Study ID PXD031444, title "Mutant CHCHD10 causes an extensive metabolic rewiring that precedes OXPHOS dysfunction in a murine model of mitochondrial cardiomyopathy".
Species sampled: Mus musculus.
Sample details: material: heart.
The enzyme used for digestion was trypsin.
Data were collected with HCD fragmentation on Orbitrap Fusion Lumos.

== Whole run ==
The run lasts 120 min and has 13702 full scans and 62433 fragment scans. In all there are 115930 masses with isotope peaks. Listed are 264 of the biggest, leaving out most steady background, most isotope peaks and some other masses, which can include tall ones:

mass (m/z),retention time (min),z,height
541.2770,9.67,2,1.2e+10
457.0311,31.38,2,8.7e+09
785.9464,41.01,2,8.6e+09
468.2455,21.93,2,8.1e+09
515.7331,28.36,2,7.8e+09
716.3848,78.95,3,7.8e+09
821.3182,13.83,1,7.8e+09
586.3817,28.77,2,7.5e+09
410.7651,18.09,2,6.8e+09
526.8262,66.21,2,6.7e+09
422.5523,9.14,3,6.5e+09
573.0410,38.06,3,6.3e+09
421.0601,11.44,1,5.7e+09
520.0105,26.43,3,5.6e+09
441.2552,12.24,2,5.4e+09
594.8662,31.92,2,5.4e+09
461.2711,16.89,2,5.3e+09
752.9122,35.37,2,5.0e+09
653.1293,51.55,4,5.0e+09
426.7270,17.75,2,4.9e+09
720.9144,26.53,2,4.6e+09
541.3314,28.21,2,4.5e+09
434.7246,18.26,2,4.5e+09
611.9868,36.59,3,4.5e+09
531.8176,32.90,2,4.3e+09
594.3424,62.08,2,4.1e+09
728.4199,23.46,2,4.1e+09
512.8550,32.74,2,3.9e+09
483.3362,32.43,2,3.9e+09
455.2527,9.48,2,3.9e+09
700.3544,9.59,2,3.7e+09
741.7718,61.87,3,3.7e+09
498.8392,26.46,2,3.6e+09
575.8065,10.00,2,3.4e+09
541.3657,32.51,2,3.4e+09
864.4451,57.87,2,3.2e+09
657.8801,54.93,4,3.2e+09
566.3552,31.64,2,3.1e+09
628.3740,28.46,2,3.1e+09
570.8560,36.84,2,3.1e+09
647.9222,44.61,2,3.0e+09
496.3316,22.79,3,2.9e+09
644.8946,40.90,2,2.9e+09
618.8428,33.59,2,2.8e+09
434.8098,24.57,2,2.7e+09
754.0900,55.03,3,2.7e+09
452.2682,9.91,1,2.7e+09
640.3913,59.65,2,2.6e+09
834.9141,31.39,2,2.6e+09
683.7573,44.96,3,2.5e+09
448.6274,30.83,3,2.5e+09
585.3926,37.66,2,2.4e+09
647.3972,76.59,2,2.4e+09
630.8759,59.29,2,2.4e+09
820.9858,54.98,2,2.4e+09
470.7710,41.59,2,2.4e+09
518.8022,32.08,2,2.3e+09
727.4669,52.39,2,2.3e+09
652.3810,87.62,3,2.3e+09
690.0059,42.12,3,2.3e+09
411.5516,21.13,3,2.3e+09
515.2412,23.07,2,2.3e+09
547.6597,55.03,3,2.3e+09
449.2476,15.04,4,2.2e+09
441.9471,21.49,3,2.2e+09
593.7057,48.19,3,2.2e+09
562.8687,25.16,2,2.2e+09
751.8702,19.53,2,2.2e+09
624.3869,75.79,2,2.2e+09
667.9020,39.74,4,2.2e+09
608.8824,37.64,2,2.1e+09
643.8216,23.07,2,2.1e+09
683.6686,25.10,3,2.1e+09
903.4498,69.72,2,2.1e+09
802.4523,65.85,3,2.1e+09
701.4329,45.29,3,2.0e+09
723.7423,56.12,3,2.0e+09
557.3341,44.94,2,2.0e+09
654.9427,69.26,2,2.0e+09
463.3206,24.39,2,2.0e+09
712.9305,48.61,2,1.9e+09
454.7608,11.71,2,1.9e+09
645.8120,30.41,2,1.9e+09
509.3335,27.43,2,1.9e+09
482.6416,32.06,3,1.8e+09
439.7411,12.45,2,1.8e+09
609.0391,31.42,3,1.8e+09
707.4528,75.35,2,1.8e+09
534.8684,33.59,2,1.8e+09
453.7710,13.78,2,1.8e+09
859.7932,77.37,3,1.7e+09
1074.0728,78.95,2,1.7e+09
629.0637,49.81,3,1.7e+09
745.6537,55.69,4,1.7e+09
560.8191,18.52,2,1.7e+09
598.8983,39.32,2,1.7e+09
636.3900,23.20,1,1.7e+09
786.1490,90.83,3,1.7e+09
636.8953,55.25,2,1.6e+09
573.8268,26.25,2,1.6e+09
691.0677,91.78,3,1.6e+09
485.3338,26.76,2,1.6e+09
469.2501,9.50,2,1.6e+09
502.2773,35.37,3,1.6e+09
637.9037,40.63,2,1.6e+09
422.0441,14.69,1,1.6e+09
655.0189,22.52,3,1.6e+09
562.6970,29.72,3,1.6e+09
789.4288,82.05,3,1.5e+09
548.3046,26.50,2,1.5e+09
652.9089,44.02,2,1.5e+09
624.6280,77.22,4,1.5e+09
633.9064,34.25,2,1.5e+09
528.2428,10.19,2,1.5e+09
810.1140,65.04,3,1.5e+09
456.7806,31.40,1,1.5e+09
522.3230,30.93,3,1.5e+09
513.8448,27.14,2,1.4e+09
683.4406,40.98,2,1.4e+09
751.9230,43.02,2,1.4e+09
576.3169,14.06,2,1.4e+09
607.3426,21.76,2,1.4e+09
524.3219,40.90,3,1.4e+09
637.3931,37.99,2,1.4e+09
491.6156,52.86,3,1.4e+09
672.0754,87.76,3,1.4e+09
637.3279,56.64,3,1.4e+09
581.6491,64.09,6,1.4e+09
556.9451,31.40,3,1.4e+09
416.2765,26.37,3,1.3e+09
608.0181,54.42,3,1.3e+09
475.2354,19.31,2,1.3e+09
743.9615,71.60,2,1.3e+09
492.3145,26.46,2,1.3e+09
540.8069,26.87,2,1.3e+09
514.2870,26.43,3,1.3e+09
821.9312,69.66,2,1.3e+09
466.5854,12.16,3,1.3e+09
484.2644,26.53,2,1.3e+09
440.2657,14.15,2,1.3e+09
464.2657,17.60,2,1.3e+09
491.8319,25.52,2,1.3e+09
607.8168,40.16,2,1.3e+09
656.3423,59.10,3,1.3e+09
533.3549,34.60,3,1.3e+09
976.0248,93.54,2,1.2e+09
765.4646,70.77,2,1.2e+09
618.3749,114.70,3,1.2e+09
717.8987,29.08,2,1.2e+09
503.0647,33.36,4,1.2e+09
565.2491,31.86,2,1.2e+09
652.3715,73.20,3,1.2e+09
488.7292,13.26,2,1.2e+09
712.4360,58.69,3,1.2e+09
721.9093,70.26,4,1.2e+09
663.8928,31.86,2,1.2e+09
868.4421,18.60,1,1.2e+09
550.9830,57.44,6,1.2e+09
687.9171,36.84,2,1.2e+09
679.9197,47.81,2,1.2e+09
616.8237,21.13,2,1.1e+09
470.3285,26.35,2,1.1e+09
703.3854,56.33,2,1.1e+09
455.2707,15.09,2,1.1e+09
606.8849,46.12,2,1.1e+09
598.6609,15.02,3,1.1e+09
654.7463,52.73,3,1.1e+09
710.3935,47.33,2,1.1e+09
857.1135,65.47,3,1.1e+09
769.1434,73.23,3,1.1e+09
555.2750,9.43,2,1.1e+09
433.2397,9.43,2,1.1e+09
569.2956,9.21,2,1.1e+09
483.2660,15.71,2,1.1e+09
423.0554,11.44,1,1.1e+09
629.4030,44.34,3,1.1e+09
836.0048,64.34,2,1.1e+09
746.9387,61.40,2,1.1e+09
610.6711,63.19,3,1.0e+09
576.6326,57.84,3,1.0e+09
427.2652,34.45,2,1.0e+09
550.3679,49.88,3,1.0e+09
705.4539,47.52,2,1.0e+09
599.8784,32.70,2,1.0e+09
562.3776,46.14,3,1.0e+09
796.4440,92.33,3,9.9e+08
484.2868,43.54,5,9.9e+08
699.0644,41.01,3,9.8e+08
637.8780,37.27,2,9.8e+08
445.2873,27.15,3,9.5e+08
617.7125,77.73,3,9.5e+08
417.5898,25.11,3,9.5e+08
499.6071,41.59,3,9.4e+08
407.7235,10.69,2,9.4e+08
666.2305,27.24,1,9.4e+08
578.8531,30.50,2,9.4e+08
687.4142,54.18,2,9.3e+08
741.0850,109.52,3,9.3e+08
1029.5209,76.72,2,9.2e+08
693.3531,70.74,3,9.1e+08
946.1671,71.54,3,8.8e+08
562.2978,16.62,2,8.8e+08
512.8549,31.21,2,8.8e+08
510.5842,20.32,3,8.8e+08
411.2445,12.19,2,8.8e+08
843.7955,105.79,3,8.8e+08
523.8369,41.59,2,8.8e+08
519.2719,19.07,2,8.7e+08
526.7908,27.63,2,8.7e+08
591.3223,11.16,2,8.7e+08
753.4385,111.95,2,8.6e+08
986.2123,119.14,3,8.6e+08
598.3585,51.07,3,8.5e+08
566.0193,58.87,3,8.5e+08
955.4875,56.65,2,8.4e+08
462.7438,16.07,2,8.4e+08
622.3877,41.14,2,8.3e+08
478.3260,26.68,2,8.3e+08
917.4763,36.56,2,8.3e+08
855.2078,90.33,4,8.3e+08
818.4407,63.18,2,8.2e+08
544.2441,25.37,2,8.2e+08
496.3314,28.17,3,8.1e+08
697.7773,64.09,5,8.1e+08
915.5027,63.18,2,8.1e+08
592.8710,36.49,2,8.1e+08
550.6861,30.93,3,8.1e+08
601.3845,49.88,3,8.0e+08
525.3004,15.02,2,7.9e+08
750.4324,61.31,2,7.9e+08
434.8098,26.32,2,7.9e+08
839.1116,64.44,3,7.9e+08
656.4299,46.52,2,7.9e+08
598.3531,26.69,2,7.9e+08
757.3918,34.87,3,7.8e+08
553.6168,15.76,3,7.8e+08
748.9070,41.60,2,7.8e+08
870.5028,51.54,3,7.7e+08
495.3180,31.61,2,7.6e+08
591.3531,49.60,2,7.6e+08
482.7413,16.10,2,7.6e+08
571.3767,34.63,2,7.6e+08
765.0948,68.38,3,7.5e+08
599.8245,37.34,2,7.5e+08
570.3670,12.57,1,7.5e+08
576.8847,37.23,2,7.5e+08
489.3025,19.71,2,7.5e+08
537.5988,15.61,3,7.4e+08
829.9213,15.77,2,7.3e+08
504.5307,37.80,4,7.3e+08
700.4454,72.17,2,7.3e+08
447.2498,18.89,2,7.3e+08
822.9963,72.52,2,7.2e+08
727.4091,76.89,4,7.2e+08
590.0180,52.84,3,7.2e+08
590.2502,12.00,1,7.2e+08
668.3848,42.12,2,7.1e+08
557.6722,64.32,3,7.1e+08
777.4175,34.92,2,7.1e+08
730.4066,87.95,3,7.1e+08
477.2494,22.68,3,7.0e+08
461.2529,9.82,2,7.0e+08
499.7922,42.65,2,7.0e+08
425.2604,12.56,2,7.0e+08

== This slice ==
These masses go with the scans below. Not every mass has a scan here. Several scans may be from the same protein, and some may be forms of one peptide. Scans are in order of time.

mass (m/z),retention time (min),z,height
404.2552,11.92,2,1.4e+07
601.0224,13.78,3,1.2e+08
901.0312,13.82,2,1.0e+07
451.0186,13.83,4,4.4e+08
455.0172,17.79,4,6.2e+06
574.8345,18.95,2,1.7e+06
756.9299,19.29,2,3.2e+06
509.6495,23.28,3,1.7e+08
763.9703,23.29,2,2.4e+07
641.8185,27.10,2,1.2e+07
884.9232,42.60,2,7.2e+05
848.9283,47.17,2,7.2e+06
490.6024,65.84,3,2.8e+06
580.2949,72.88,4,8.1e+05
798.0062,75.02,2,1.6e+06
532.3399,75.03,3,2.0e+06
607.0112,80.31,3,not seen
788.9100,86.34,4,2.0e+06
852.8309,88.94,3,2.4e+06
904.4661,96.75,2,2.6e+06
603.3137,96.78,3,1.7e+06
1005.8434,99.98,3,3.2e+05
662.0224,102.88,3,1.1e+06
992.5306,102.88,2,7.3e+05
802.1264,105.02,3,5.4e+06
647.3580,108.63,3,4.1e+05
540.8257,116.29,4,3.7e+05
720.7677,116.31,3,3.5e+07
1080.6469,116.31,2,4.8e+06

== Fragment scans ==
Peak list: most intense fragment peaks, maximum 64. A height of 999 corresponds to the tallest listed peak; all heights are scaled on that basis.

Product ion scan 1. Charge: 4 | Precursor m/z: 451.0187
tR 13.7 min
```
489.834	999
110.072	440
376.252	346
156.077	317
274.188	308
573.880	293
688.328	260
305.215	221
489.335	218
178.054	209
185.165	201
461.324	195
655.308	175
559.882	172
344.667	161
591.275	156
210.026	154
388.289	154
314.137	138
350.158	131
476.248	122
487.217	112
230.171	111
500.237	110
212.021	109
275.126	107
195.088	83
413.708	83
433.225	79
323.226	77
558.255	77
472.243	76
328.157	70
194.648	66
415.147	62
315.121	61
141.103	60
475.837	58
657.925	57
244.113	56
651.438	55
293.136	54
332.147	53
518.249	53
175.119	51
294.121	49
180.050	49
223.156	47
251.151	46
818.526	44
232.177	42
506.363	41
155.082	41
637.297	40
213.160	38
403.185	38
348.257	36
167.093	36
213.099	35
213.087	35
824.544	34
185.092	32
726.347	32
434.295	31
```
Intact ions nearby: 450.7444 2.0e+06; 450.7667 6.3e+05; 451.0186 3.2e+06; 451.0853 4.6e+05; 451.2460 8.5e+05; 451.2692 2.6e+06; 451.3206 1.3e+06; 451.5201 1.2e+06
Sequence: (tmtpro)-ALK(tmtpro)GPAPAHGHH
ID confidence: 0.99
Labelled peaks: 110.072 = immonium H, 155.082 = GP internal, 156.077 = y1, 167.093 = HG-CO internal, 195.088 = HG internal, 244.113 = y4²⁺, 275.126 = y2-H2O, 293.136 = y2, 305.215 = whole tag, 328.157 = y6²⁺, 332.147 = y3-H2O, 348.257 = a1, 350.158 = y3, 376.252 = b1, 403.185 = AHGH internal, 461.324 = b3²⁺, 487.217 = y4, 489.335 = b2, 489.834 = b4²⁺, 500.237 = PAHGH internal, 558.255 = y5, 573.880 = b6²⁺, 655.308 = y6, 657.925 = b8²⁺, 726.347 = y7

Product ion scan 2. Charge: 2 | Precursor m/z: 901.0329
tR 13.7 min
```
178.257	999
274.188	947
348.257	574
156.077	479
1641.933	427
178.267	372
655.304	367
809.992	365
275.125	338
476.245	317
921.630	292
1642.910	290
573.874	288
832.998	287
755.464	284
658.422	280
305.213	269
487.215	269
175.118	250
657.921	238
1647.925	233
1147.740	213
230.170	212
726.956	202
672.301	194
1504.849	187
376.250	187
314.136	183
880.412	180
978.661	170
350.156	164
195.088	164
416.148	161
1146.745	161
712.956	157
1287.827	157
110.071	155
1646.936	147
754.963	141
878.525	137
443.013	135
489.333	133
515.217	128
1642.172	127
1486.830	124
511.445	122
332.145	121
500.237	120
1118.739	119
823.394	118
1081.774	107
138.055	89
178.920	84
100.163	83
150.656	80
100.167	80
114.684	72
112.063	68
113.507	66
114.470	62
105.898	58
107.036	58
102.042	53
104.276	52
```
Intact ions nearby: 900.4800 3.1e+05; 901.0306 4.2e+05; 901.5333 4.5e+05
The same neutral mass as scan 1, in a different charge state and at about the same time. The peaks in common include that scan's b1, b2, b6²⁺, b8²⁺, y1, y3, y4 and y6.
Sequence: (tmtpro)-ALK(tmtpro)GPAPAHGHH
ID confidence: 0.99
Labelled peaks: 110.071 = immonium H, 156.077 = y1, 275.125 = y2-H2O, 305.213 = whole tag, 332.145 = y3-H2O, 348.257 = a1, 350.156 = y3, 376.250 = b1, 487.215 = y4, 489.333 = b2, 500.237 = PAHGH internal, 573.874 = b6²⁺, 655.304 = y6, 657.921 = b8²⁺, 658.422 = K(tmtpro)GPA internal, 754.963 = b10²⁺, 823.394 = y8, 880.412 = y9, 921.630 = b3, 978.661 = b4, 1146.745 = b6, 1147.740 = b6 isotope

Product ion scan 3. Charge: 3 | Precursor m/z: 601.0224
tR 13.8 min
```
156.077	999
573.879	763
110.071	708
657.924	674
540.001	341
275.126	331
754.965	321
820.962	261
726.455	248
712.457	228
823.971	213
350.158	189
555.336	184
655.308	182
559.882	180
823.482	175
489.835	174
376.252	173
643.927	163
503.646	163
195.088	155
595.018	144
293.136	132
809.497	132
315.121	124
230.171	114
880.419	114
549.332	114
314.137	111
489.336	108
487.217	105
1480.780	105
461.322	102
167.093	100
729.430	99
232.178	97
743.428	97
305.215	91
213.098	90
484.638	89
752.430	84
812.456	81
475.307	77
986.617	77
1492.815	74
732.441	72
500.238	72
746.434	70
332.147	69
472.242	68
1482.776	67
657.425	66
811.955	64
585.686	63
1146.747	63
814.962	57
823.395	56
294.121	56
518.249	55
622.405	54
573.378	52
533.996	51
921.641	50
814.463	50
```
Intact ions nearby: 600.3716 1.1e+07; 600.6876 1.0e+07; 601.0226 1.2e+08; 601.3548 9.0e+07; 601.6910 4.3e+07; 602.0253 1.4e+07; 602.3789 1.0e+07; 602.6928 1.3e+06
Same neutral mass as scan 1, in a different charge state and at about the same time. Recurring here: that scan's b4²⁺, b6²⁺, b8²⁺, y1, y2, y3, y4 and y6.
Sequence: (tmtpro)-ALK(tmtpro)GPAPAHGHH
ID confidence: 0.99
Labelled peaks: 110.071 = immonium H, 156.077 = y1, 167.093 = HG-CO internal, 195.088 = HG internal, 275.126 = y2-H2O, 293.136 = y2, 305.215 = whole tag, 332.147 = y3-H2O, 350.158 = y3, 376.252 = b1, 461.322 = b3²⁺, 487.217 = y4, 489.336 = b2, 489.835 = b4²⁺, 500.238 = PAHGH internal, 573.879 = b6²⁺, 595.018 = p-H2O³⁺, 622.405 = b7²⁺, 655.308 = y6, 657.924 = b8²⁺, 726.455 = b9²⁺, 754.965 = b10²⁺, 823.395 = y8, 880.419 = y9, 921.641 = b3, 1146.747 = b6

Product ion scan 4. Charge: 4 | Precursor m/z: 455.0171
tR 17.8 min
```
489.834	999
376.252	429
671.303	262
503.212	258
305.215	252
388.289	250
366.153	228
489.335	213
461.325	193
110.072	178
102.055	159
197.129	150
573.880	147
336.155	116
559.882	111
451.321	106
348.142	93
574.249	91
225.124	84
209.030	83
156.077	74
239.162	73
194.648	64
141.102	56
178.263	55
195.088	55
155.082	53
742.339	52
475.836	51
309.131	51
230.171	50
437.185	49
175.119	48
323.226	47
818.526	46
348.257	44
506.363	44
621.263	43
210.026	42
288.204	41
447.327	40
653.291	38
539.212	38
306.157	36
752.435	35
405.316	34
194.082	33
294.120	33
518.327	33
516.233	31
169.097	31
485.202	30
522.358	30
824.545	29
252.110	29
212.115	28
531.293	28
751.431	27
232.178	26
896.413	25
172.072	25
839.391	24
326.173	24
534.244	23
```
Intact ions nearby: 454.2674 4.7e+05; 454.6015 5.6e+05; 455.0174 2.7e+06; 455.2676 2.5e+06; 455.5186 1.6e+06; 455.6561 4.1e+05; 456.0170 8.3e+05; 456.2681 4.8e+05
Compared with scan 2, this peptide measures about 15.99 Da heavier. Recurring here: scan 2's b1, b2, b6²⁺ and y1. Moved by the same mass: scan 2's y3 to 366.153, y4 to 503.212, y6 to 671.303, y8 to 839.391, y9 to 896.413.
Sequence: (tmtpro)-ALK(tmtpro)GPAPAHGH(ox)H
ID confidence: 0.55
Next best: (tmtpro)-ALK(tmtpro)GPAPAHGHH(ox) - 0.15
The peaks do not settle the modification site.
Labelled peaks, taking the likeliest candidate: 110.072 = immonium H, 141.102 = PA-CO internal, 155.082 = GP internal, 156.077 = y1, 169.097 = PA internal, 195.088 = HG internal, 252.110 = y4²⁺, 305.215 = whole tag, 306.157 = PAH internal, 309.131 = y2, 336.155 = y6²⁺, 348.142 = y3-H2O, 348.257 = a1, 366.153 = y3, 376.252 = b1, 461.325 = b3²⁺, 485.202 = y4-H2O, 489.335 = b2, 489.834 = b4²⁺, 503.212 = y4, 516.233 = PAHGH(ox) internal, 573.880 = b6²⁺, 574.249 = y5, 671.303 = y6, 742.339 = y7, 839.391 = y8, 896.413 = y9

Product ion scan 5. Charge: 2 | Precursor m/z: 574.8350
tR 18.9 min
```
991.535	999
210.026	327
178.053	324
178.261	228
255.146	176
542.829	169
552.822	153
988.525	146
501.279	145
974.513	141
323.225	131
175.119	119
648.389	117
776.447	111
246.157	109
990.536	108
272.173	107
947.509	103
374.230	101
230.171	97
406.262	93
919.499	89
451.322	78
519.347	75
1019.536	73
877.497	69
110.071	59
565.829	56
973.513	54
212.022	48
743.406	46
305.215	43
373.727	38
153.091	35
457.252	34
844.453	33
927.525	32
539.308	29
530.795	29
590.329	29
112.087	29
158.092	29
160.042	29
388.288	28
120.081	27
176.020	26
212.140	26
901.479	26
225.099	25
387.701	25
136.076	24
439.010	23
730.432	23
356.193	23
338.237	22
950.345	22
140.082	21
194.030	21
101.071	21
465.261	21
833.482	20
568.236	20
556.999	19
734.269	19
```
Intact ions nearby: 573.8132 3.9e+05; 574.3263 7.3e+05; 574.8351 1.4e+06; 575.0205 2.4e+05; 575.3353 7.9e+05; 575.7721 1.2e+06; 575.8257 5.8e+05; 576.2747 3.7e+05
Sequence: (tmtpro)-TLEQTPR
ID confidence: 0.99
Labelled peaks: 101.071 = immonium Q, 112.087 = immonium R-NH3, 158.092 = y1-NH3, 175.119 = y1, 255.146 = y2-NH3, 272.173 = y2, 305.215 = whole tag, 356.193 = y3-NH3, 406.262 = b1, 501.279 = y4, 519.347 = b2, 565.829 = p-H2O²⁺, 648.389 = b3, 743.406 = y6, 776.447 = b4, 877.497 = b5

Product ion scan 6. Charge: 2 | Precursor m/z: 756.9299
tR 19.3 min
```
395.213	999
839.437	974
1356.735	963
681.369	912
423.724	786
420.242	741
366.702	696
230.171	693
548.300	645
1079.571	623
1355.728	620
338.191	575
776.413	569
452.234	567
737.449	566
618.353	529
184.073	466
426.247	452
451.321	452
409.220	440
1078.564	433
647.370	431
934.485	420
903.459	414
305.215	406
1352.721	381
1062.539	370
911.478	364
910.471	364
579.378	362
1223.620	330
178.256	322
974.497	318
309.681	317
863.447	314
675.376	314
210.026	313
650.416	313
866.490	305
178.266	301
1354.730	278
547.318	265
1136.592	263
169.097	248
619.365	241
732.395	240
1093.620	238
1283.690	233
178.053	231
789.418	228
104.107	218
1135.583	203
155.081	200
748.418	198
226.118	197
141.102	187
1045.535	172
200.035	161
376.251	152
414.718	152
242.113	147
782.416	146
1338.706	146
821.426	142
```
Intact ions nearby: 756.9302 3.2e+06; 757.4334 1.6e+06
Sequence: (tmtpro)-DQVESAQK(tmtpro)
ID confidence: 0.99
Labelled peaks: 305.215 = whole tag, 420.242 = b1, 451.321 = y1, 547.318 = y7²⁺, 548.300 = b2, 579.378 = y2, 647.370 = b3, 650.416 = y3, 737.449 = y4, 748.418 = p-NH3²⁺, 776.413 = b4, 863.447 = b5, 866.490 = y5, 934.485 = b6, 1062.539 = b7, 1093.620 = y7

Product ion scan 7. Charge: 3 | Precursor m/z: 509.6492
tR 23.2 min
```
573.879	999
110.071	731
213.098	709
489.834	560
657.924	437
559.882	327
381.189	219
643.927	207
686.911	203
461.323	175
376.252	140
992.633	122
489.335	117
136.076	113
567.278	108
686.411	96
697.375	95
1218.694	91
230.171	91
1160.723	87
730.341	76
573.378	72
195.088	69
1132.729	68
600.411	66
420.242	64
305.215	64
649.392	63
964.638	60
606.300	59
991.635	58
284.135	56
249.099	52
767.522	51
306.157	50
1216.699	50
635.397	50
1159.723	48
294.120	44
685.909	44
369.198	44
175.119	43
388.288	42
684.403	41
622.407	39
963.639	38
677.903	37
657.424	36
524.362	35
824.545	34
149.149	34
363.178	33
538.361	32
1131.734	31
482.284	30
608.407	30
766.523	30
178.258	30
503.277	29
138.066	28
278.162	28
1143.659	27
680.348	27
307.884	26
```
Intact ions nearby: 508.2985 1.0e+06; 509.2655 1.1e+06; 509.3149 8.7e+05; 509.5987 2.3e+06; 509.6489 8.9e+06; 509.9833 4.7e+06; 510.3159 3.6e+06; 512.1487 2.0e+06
Relative to scan 3, this peptide measures about 274.12 Da lighter. Recurring here: that scan's b1, b2, b3²⁺, b4²⁺, b6²⁺, b7²⁺ and b8²⁺. Shifted by that mass: that scan's y4 to 213.098 (y2 here), y6 to 381.189 (y4 here), y9 to 606.300 (y7 here).
Sequence: (tmtpro)-ALK(tmtpro)GPAPAHG
ID confidence: 0.99
Labelled peaks: 110.071 = immonium H, 195.088 = y2-H2O, 213.098 = y2, 284.135 = y3, 305.215 = whole tag, 306.157 = PAH internal, 363.178 = y4-H2O, 376.252 = b1, 381.189 = y4, 461.323 = b3²⁺, 489.335 = b2, 489.834 = b4²⁺, 538.361 = b5²⁺, 573.879 = b6²⁺, 606.300 = y7, 622.407 = b7²⁺, 657.924 = b8²⁺

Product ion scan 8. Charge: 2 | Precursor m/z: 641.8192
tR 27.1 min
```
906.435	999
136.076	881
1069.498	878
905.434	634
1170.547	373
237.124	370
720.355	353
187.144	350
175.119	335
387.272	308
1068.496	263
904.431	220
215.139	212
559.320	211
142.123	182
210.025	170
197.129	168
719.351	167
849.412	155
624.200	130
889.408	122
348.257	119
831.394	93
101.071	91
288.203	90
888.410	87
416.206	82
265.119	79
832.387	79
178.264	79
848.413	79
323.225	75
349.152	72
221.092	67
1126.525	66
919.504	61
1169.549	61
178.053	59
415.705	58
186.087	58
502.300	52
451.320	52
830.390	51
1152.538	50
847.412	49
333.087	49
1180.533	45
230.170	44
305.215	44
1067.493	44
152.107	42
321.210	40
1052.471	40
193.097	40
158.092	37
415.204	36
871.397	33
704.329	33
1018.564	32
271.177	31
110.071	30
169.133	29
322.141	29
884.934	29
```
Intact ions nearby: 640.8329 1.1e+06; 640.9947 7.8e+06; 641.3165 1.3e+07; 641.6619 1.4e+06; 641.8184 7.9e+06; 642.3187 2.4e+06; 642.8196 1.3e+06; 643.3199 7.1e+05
Sequence: none found

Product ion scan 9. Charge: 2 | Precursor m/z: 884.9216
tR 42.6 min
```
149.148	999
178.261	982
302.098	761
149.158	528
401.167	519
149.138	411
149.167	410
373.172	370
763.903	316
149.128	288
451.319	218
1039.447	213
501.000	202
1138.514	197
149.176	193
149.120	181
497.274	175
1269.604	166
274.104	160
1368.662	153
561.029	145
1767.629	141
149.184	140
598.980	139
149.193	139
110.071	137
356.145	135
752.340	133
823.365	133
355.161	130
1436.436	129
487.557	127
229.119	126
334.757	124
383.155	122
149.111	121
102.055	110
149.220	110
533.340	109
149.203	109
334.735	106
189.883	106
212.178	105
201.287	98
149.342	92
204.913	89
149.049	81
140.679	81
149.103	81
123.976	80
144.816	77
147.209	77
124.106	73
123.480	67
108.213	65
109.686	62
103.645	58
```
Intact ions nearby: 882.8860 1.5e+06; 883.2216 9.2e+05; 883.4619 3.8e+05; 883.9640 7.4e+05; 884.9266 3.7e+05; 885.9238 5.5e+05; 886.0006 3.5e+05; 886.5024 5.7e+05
Sequence: unassigned

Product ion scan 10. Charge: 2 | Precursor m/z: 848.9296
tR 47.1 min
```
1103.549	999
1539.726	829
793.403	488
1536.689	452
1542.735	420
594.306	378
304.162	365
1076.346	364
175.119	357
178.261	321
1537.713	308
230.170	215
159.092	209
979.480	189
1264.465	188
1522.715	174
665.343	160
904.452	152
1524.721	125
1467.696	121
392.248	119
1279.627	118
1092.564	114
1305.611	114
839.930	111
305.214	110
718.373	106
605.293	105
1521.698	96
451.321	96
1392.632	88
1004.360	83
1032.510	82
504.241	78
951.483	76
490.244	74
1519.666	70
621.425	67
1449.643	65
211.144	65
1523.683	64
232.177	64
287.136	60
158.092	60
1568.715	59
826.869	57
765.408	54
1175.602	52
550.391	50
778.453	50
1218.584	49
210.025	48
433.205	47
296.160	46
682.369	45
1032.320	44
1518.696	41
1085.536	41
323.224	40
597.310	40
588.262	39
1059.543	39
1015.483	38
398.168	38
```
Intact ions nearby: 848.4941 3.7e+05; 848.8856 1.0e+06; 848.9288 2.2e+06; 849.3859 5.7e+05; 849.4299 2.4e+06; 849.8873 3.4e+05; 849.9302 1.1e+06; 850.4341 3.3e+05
Sequence: (tmtpro)-SSDAQWLTAEER
ID confidence: 0.99
Labelled peaks: 158.092 = y1-NH3, 159.092 = immonium W, 175.119 = y1, 287.136 = y2-NH3, 304.162 = y2, 305.214 = whole tag, 392.248 = b1, 433.205 = y3, 504.241 = y4, 588.262 = y5-NH3, 594.306 = b3, 605.293 = y5, 665.343 = b4, 718.373 = y6, 765.408 = a5, 793.403 = b5, 839.930 = p-H2O²⁺, 904.452 = y7, 951.483 = a6, 979.480 = b6, 1015.483 = y8-NH3, 1032.510 = y8, 1085.536 = y9-H2O, 1092.564 = b7, 1103.549 = y9, 1175.602 = b8-H2O, 1218.584 = y10, 1305.611 = y11

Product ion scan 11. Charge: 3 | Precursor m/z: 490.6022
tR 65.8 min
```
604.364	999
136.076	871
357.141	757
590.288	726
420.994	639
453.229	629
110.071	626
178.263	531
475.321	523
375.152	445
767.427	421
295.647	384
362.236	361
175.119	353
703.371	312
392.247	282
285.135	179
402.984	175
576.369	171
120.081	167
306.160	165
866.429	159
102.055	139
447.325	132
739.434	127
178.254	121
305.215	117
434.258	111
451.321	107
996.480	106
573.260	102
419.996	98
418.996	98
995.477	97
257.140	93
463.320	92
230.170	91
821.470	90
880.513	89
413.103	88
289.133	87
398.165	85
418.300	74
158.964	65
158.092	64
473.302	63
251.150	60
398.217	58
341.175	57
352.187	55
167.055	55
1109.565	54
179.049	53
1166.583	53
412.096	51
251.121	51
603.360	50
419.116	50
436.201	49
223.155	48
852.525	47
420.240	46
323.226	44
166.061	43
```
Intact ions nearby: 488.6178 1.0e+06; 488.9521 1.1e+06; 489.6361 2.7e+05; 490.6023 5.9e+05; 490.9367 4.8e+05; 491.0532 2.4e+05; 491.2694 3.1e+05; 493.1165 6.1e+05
Sequence: (tmtpro)-GLEYLHFMR
ID confidence: 0.99
Labelled peaks: 102.055 = immonium E, 110.071 = immonium H, 120.081 = immonium F, 136.076 = immonium Y, 158.092 = y1-NH3, 175.119 = y1, 223.155 = LH-CO internal, 251.150 = LH internal, 257.140 = HF-CO internal, 285.135 = HF internal, 289.133 = y2-NH3, 295.647 = y4²⁺, 305.215 = whole tag, 306.160 = y2, 352.187 = y5²⁺, 362.236 = b1, 398.217 = LHF internal, 436.201 = y3-NH3, 447.325 = a2, 453.229 = y3, 475.321 = b2, 573.260 = y4-NH3, 576.369 = a3, 590.288 = y4, 604.364 = b3, 703.371 = y5, 739.434 = a4, 767.427 = b4, 866.429 = y6, 880.513 = b5, 995.477 = y7, 996.480 = y7 isotope

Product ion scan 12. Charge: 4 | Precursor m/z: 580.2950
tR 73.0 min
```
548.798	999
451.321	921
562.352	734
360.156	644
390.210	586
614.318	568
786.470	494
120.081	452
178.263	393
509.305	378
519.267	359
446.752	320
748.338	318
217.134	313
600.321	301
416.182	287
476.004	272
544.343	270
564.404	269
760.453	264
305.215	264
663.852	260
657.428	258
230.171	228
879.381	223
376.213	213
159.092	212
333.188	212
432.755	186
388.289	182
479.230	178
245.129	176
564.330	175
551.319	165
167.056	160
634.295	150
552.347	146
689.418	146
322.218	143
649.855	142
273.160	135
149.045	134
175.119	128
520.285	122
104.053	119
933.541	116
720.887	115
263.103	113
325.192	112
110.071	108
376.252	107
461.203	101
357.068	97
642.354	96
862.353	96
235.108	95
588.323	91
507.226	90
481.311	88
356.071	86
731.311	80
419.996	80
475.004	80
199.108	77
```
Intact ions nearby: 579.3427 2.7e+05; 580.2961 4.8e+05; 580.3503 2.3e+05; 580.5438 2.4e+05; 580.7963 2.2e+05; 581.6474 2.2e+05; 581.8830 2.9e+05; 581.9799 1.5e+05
Sequence: (tmtpro)-AHEHIFGMVLMNDWSAR
ID confidence: 0.99
Labelled peaks: 104.053 = immonium M, 110.071 = immonium H, 120.081 = immonium F, 159.092 = immonium W, 175.119 = y1, 305.215 = whole tag, 333.188 = y3, 376.252 = b1, 390.210 = b4²⁺, 446.752 = b5²⁺, 519.267 = y4, 520.285 = b6²⁺, 548.798 = b7²⁺, 614.318 = b8²⁺, 634.295 = y5, 642.354 = b3, 663.852 = b9²⁺, 731.311 = y6-NH3, 748.338 = y6, 862.353 = y7-NH3, 879.381 = y7

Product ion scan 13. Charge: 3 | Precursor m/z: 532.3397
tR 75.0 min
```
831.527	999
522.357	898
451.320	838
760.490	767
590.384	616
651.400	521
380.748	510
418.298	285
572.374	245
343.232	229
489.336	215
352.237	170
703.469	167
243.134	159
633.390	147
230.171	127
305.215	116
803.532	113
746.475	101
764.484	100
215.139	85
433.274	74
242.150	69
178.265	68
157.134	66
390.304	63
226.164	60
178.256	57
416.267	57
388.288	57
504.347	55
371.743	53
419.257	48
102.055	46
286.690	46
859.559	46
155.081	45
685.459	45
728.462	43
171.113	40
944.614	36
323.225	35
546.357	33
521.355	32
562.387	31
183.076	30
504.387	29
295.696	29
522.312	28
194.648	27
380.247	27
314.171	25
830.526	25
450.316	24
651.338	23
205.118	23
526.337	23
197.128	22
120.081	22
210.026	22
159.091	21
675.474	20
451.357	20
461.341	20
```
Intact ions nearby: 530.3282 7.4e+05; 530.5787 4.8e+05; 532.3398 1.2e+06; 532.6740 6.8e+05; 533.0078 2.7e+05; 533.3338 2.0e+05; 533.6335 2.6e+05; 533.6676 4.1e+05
Sequence: (tmtpro)-LATLGALEAK(tmtpro)
ID confidence: 0.99
Labelled peaks: 102.055 = immonium E, 171.113 = LG internal, 197.128 = TL-H2O internal, 215.139 = TL internal, 226.164 = y1²⁺, 242.150 = LGA internal, 243.134 = LE internal, 305.215 = whole tag, 314.171 = ALE internal, 390.304 = a1, 418.298 = b1, 451.320 = y1, 461.341 = a2, 489.336 = b2, 504.347 = y2-H2O, 522.357 = y2, 526.337 = p-H2O³⁺, 562.387 = a3, 572.374 = b3-H2O, 590.384 = b3, 633.390 = y3-H2O, 651.400 = y3, 675.474 = a4, 685.459 = b4-H2O, 703.469 = b4, 746.475 = y4-H2O, 760.490 = b5, 764.484 = y4, 803.532 = a6, 831.527 = b6, 944.614 = b7

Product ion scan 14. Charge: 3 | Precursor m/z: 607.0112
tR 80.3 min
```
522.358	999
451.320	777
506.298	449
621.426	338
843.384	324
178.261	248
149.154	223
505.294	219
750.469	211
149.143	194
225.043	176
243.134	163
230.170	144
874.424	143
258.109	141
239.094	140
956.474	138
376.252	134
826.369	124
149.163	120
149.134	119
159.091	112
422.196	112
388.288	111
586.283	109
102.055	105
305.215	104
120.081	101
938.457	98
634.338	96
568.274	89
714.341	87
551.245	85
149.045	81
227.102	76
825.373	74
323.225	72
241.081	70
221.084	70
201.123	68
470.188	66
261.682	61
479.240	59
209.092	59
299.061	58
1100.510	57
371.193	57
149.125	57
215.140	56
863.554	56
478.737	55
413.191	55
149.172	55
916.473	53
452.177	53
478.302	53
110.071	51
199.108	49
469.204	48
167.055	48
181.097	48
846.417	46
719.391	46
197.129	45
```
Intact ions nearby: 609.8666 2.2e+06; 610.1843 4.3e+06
Sequence: QGAETVQELLEVAK(tmtpro)
ID confidence: 0.99
Labelled peaks: 102.055 = immonium E, 201.123 = TV internal, 215.140 = EL-CO internal, 243.134 = EL internal, 258.109 = QE internal, 261.682 = y2²⁺, 305.215 = whole tag, 371.193 = QEL internal, 451.320 = y1, 469.204 = b5-H2O, 470.188 = b5-NH3, 522.358 = y2, 568.274 = b6-H2O, 586.283 = b6, 621.426 = y3, 714.341 = b7, 750.469 = y4, 825.373 = b8-H2O, 843.384 = b8, 863.554 = y5, 938.457 = b9-H2O, 956.474 = b9

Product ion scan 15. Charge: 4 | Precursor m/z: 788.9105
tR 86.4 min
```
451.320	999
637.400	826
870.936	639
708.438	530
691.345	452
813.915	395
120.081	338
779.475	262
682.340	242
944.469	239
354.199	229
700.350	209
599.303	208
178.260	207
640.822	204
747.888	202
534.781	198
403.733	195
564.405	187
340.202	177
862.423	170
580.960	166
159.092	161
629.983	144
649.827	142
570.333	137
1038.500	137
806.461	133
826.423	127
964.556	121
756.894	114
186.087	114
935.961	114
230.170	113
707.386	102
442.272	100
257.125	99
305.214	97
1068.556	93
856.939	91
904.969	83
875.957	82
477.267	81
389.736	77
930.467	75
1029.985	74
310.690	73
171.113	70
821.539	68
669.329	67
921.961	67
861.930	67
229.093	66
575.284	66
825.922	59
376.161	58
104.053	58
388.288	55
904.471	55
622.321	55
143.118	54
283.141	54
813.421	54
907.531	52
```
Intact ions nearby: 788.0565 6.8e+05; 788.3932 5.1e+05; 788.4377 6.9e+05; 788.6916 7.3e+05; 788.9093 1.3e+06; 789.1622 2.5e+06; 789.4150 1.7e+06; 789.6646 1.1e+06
Sequence: (tmtpro)-HQHVFDETTLNNFMGLGQAAWK(tmtpro)
ID confidence: 0.99
Labelled peaks: 104.053 = immonium M, 120.081 = immonium F, 143.118 = GL-CO internal, 159.092 = immonium W, 171.113 = GL internal, 186.087 = GQ internal, 229.093 = NN internal, 257.125 = GQA internal, 305.214 = whole tag, 310.690 = y2-NH3²⁺, 354.199 = b3²⁺, 376.161 = NNF internal, 403.733 = b4²⁺, 442.272 = b1, 451.320 = y1, 477.267 = b5²⁺, 534.781 = b6²⁺, 570.333 = b2, 580.960 = b12³⁺, 599.303 = b7²⁺, 629.983 = b13³⁺, 637.400 = y2, 640.822 = b8-H2O²⁺, 649.827 = b8²⁺, 691.345 = b9-H2O²⁺, 700.350 = b9²⁺, 707.386 = b3, 708.438 = y3, 747.888 = b10-H2O²⁺, 756.894 = b10²⁺, 779.475 = y4, 806.461 = b4, 813.915 = b11²⁺, 861.930 = b12-H2O²⁺, 862.423 = b12-NH3²⁺, 870.936 = b12²⁺, 907.531 = y5, 935.961 = b13-NH3²⁺, 944.469 = b13²⁺, 964.556 = y6, 1029.985 = b15-NH3²⁺, 1038.500 = b15²⁺, 1068.556 = b6

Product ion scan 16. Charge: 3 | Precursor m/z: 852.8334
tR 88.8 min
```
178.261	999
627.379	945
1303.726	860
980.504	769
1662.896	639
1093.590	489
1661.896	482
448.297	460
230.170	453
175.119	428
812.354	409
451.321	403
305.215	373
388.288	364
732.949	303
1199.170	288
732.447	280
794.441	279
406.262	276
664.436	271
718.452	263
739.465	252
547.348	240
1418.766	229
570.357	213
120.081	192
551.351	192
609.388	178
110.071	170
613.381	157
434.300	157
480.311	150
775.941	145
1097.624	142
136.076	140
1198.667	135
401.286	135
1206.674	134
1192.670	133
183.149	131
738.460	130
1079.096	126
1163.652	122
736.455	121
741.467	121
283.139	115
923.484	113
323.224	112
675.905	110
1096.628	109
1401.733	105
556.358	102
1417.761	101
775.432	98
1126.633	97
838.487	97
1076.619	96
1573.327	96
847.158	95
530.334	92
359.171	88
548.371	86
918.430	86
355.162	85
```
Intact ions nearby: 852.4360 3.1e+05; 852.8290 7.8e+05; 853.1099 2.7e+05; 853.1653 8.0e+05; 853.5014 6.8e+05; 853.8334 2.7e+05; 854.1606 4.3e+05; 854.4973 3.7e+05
Sequence: (tmtpro)-TGK(tmtpro)PFNPLLGETYELIR
ID confidence: 0.99
Labelled peaks: 120.081 = immonium F, 136.076 = immonium Y, 175.119 = y1, 305.215 = whole tag, 359.171 = PFN internal, 401.286 = y3, 406.262 = b1, 448.297 = b3²⁺, 530.334 = y4, 570.357 = b5²⁺, 627.379 = b6²⁺, 675.905 = b7²⁺, 732.447 = b8²⁺, 732.949 = b8²⁺ isotope, 794.441 = y6, 847.158 = p-NH3³⁺, 923.484 = y7, 980.504 = y8, 1093.590 = y9, 1126.633 = b15-NH3²⁺, 1206.674 = y10, 1303.726 = y11, 1417.761 = y12, 1661.896 = y14, 1662.896 = y14 isotope

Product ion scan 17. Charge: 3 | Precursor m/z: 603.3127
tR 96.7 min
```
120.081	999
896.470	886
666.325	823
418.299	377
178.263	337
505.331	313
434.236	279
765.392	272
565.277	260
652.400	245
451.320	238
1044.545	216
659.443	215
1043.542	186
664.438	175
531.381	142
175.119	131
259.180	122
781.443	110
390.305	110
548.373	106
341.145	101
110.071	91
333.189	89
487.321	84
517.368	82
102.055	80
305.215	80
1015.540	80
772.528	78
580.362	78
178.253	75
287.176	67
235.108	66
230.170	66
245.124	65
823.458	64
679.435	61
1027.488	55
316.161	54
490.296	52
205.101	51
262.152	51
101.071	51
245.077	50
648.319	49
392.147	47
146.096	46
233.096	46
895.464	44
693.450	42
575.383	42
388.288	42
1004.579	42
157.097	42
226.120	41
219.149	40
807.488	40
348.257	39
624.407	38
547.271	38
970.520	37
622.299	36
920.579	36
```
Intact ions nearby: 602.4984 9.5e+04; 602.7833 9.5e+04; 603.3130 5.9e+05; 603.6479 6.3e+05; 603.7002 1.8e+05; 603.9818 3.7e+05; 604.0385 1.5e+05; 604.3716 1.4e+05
Sequence: (tmtpro)-LSFEDFVTMTASR
ID confidence: 0.99
Labelled peaks: 102.055 = immonium E, 120.081 = immonium F, 175.119 = y1, 205.101 = TM-CO internal, 233.096 = TM internal, 235.108 = SF internal, 245.077 = ED internal, 245.124 = y2-NH3, 262.152 = y2, 305.215 = whole tag, 316.161 = y3-NH3, 333.189 = y3, 390.305 = a1, 392.147 = FED internal, 418.299 = b1, 434.236 = y4, 487.321 = b2-H2O, 505.331 = b2, 547.271 = y5-H2O, 565.277 = y5, 624.407 = a3, 648.319 = y6-H2O, 652.400 = b3, 666.325 = y6, 765.392 = y7, 781.443 = b4, 896.470 = b5, 1015.540 = a6, 1027.488 = y9, 1043.542 = b6, 1044.545 = b6 isotope

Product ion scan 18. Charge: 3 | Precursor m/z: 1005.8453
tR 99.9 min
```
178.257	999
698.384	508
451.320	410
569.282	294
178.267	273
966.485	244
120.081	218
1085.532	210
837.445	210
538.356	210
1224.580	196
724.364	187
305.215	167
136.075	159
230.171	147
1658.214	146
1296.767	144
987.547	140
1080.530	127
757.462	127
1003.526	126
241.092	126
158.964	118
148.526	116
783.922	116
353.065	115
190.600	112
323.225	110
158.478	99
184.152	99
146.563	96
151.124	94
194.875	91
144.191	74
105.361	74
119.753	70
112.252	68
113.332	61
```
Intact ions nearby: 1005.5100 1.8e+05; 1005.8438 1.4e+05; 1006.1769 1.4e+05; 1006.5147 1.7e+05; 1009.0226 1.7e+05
Sequence: (tmtpro)-GTTC(cam)LENGSFLLNFAGC(cam)AVC(cam)SK(tmtpro) selected as M+1
ID confidence: 0.90
Labelled peaks: 120.081 = immonium F, 305.215 = whole tag, 451.320 = y1, 538.356 = y2, 698.384 = y3, 724.364 = b4, 837.445 = b5, 966.485 = b6, 1080.530 = b7, 1085.532 = y7, 1224.580 = b9

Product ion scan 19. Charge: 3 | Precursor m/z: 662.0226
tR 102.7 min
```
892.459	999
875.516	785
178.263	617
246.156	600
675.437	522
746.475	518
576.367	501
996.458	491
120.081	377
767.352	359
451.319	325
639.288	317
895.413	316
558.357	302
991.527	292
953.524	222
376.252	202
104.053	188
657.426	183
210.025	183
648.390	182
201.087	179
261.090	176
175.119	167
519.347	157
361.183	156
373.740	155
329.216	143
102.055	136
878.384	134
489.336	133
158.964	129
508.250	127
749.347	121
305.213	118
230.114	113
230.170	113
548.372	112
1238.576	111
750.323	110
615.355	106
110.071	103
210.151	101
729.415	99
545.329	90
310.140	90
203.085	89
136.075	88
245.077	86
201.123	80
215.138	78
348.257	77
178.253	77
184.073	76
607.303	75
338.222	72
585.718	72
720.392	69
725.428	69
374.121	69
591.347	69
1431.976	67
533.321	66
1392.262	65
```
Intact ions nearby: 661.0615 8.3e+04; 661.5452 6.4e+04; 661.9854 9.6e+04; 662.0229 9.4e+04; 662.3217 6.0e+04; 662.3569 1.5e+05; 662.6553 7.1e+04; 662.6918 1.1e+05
Sequence: (tmtpro)-ALSVAELTQQMFDAR
ID confidence: 0.99
Labelled peaks: 102.055 = immonium E, 104.053 = immonium M, 120.081 = immonium F, 175.119 = y1, 201.087 = AE internal, 201.123 = LS internal, 215.138 = LT internal, 230.114 = TQ internal, 246.156 = y2, 305.213 = whole tag, 348.257 = a1, 361.183 = y3, 376.252 = b1, 489.336 = b2, 508.250 = y4, 548.372 = a3, 558.357 = b3-H2O, 576.367 = b3, 639.288 = y5, 657.426 = b4-H2O, 675.437 = b4, 746.475 = b5, 749.347 = y6-H2O, 750.323 = y6-NH3, 767.352 = y6, 875.516 = b6, 878.384 = y7-NH3, 895.413 = y7, 996.458 = y8, 1238.576 = y10

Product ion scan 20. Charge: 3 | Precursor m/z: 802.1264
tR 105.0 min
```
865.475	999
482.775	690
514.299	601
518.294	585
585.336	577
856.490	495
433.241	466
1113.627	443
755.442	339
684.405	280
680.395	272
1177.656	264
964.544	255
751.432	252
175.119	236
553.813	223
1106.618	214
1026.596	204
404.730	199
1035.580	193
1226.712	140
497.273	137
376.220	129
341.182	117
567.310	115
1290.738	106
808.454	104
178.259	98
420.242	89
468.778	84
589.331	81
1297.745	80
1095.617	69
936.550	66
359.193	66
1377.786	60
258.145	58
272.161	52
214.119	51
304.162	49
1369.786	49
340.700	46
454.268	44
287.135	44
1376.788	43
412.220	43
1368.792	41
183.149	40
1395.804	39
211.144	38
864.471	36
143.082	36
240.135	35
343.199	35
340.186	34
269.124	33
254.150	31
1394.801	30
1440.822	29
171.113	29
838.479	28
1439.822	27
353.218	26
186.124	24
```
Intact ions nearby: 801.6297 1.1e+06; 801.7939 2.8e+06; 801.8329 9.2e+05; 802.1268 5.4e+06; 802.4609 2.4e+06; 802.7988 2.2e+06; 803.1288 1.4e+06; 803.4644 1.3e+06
Sequence: (tmtpro)-LADFGVAGQLTDTMAK(tmtpro)R selected as M+2
ID confidence: 0.55
Next best: (tmtpro)-LADFGVGAQLTDTMAK(tmtpro)R selected as M+2 - 0.05
Two adjacent residues could be the other way round.
Labelled peaks, taking the likeliest candidate: 175.119 = y1, 751.432 = b4, 808.454 = b5, 1035.580 = b8

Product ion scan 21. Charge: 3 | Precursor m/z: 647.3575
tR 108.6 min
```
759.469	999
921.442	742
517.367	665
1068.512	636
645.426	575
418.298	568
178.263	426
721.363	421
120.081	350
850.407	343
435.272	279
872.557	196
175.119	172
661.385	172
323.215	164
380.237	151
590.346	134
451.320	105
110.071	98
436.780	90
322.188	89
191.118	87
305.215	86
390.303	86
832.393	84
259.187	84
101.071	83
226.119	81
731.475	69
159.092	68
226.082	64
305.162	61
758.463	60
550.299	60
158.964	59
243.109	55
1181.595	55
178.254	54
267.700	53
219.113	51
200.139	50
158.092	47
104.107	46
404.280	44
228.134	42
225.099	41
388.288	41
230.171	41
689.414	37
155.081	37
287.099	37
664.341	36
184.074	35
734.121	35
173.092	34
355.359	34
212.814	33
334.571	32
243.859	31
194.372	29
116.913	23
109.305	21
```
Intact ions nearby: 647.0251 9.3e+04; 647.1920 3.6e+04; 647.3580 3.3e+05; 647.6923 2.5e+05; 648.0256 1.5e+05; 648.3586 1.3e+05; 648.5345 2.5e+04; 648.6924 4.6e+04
Sequence: (tmtpro)-LVQNLFAEGNDLFR
ID confidence: 0.99
Labelled peaks: 101.071 = immonium Q, 120.081 = immonium F, 158.092 = y1-NH3, 175.119 = y1, 191.118 = FA-CO internal, 200.139 = VQ-CO internal, 219.113 = FA internal, 228.134 = VQ internal, 243.109 = QN internal, 287.099 = GND internal, 305.162 = y2-NH3, 305.215 = whole tag, 322.188 = y2, 390.303 = a1, 418.298 = b1, 435.272 = y3, 517.367 = b2, 550.299 = y4, 645.426 = b3, 664.341 = y5, 721.363 = y6, 731.475 = a4, 759.469 = b4, 832.393 = y7-H2O, 850.407 = y7, 872.557 = b5, 921.442 = y8, 1068.512 = y9, 1181.595 = y10

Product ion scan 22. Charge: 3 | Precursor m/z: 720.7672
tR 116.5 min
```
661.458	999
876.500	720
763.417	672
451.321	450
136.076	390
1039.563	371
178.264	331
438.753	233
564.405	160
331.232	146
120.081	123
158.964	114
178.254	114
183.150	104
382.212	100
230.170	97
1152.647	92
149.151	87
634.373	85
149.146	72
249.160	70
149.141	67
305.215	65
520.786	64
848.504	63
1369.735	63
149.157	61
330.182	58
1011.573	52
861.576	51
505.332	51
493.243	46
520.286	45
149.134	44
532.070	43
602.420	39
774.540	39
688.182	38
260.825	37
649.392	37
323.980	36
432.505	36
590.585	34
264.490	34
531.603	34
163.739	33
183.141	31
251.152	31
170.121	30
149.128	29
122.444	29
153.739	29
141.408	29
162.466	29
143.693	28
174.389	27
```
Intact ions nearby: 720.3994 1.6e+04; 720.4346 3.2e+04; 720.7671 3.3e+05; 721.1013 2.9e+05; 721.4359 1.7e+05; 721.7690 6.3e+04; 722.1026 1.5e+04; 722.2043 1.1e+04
Sequence: (tmtpro)-SLEEIYLFSLPIK(tmtpro)
ID confidence: 0.99
Labelled peaks: 120.081 = immonium F, 136.076 = immonium Y, 305.215 = whole tag, 331.232 = y3²⁺, 451.321 = y1, 505.332 = b2, 564.405 = y2, 634.373 = b3, 661.458 = y3, 763.417 = b4, 774.540 = y4, 848.504 = a5, 861.576 = y5, 876.500 = b5, 1011.573 = a6, 1039.563 = b6, 1152.647 = b7

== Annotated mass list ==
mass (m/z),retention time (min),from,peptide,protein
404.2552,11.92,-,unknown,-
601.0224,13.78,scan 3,(tmtpro)-ALK(tmtpro)GPAPAHGHH,Atp5mj
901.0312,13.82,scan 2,(tmtpro)-ALK(tmtpro)GPAPAHGHH,Atp5mj
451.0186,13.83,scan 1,(tmtpro)-ALK(tmtpro)GPAPAHGHH,Atp5mj
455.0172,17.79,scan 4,(tmtpro)-ALK(tmtpro)GPAPAHGH(ox)H (uncertain),"Atp5mj, if the peptide is right"
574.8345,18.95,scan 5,(tmtpro)-TLEQTPR,Entpd5
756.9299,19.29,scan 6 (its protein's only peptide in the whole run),(tmtpro)-DQVESAQK(tmtpro),Lyve1 (rests on one peptide)
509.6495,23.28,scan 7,(tmtpro)-ALK(tmtpro)GPAPAHG,Atp5mj
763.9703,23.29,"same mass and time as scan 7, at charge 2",(tmtpro)-ALK(tmtpro)GPAPAHG,Atp5mj
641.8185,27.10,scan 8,unknown,-
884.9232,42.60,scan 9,unknown,-
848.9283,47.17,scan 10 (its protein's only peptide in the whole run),(tmtpro)-SSDAQWLTAEER,Pcbd2 (rests on one peptide)
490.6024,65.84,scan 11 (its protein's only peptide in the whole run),(tmtpro)-GLEYLHFMR,Stk3 (or a close relative) (rests on one peptide)
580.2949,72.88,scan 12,(tmtpro)-AHEHIFGMVLMNDWSAR,Fah
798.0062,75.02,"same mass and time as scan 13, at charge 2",(tmtpro)-LATLGALEAK(tmtpro),Entpd5
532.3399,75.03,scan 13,(tmtpro)-LATLGALEAK(tmtpro),Entpd5
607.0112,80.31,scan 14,QGAETVQELLEVAK(tmtpro),Entpd5
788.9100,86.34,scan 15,(tmtpro)-HQHVFDETTLNNFMGLGQAAWK(tmtpro),Fah
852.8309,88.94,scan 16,(tmtpro)-TGK(tmtpro)PFNPLLGETYELIR,Osbpl2
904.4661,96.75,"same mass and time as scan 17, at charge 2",(tmtpro)-LSFEDFVTMTASR,Pef1
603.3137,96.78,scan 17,(tmtpro)-LSFEDFVTMTASR,Pef1
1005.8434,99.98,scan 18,(tmtpro)-GTTC(cam)LENGSFLLNFAGC(cam)AVC(cam)SK(tmtpro) selected as M+1,Fntb
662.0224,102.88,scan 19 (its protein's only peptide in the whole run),(tmtpro)-ALSVAELTQQMFDAR,Tubb1 (rests on one peptide)
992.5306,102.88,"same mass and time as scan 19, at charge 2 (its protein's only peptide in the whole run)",(tmtpro)-ALSVAELTQQMFDAR,Tubb1 (rests on one peptide)
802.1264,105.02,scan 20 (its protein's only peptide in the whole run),(tmtpro)-LADFGVAGQLTDTMAK(tmtpro)R selected as M+2 (uncertain),"Stk3 (or a close relative), if the peptide is right (rests on one peptide)"
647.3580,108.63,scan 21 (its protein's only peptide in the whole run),(tmtpro)-LVQNLFAEGNDLFR,Zc3h7b (rests on one peptide)
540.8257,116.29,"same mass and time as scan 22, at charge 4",(tmtpro)-SLEEIYLFSLPIK(tmtpro),Rps2
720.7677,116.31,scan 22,(tmtpro)-SLEEIYLFSLPIK(tmtpro),Rps2
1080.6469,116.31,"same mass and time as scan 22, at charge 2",(tmtpro)-SLEEIYLFSLPIK(tmtpro),Rps2

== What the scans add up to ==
- Scans 1, 2, 3 and 7: 2 peptides of ATP synthase F(0) complex subunit j, mitochondrial (Atp5mj, P56379). These scans cover residues 47-58 of its 58 residues. Scan 4 may belong here too.
- Scans 5, 13 and 14: 3 peptides of Ectonucleoside triphosphate diphosphohydrolase 5 (Entpd5, Q9WUZ9). These scans cover residues 98-111, 215-221 and 251-260 of its 427 residues.
- Scans 12 and 15: 2 peptides of Fumarylacetoacetase (Fah, P35505). These scans cover residues 58-79 and 221-237 of its 419 residues.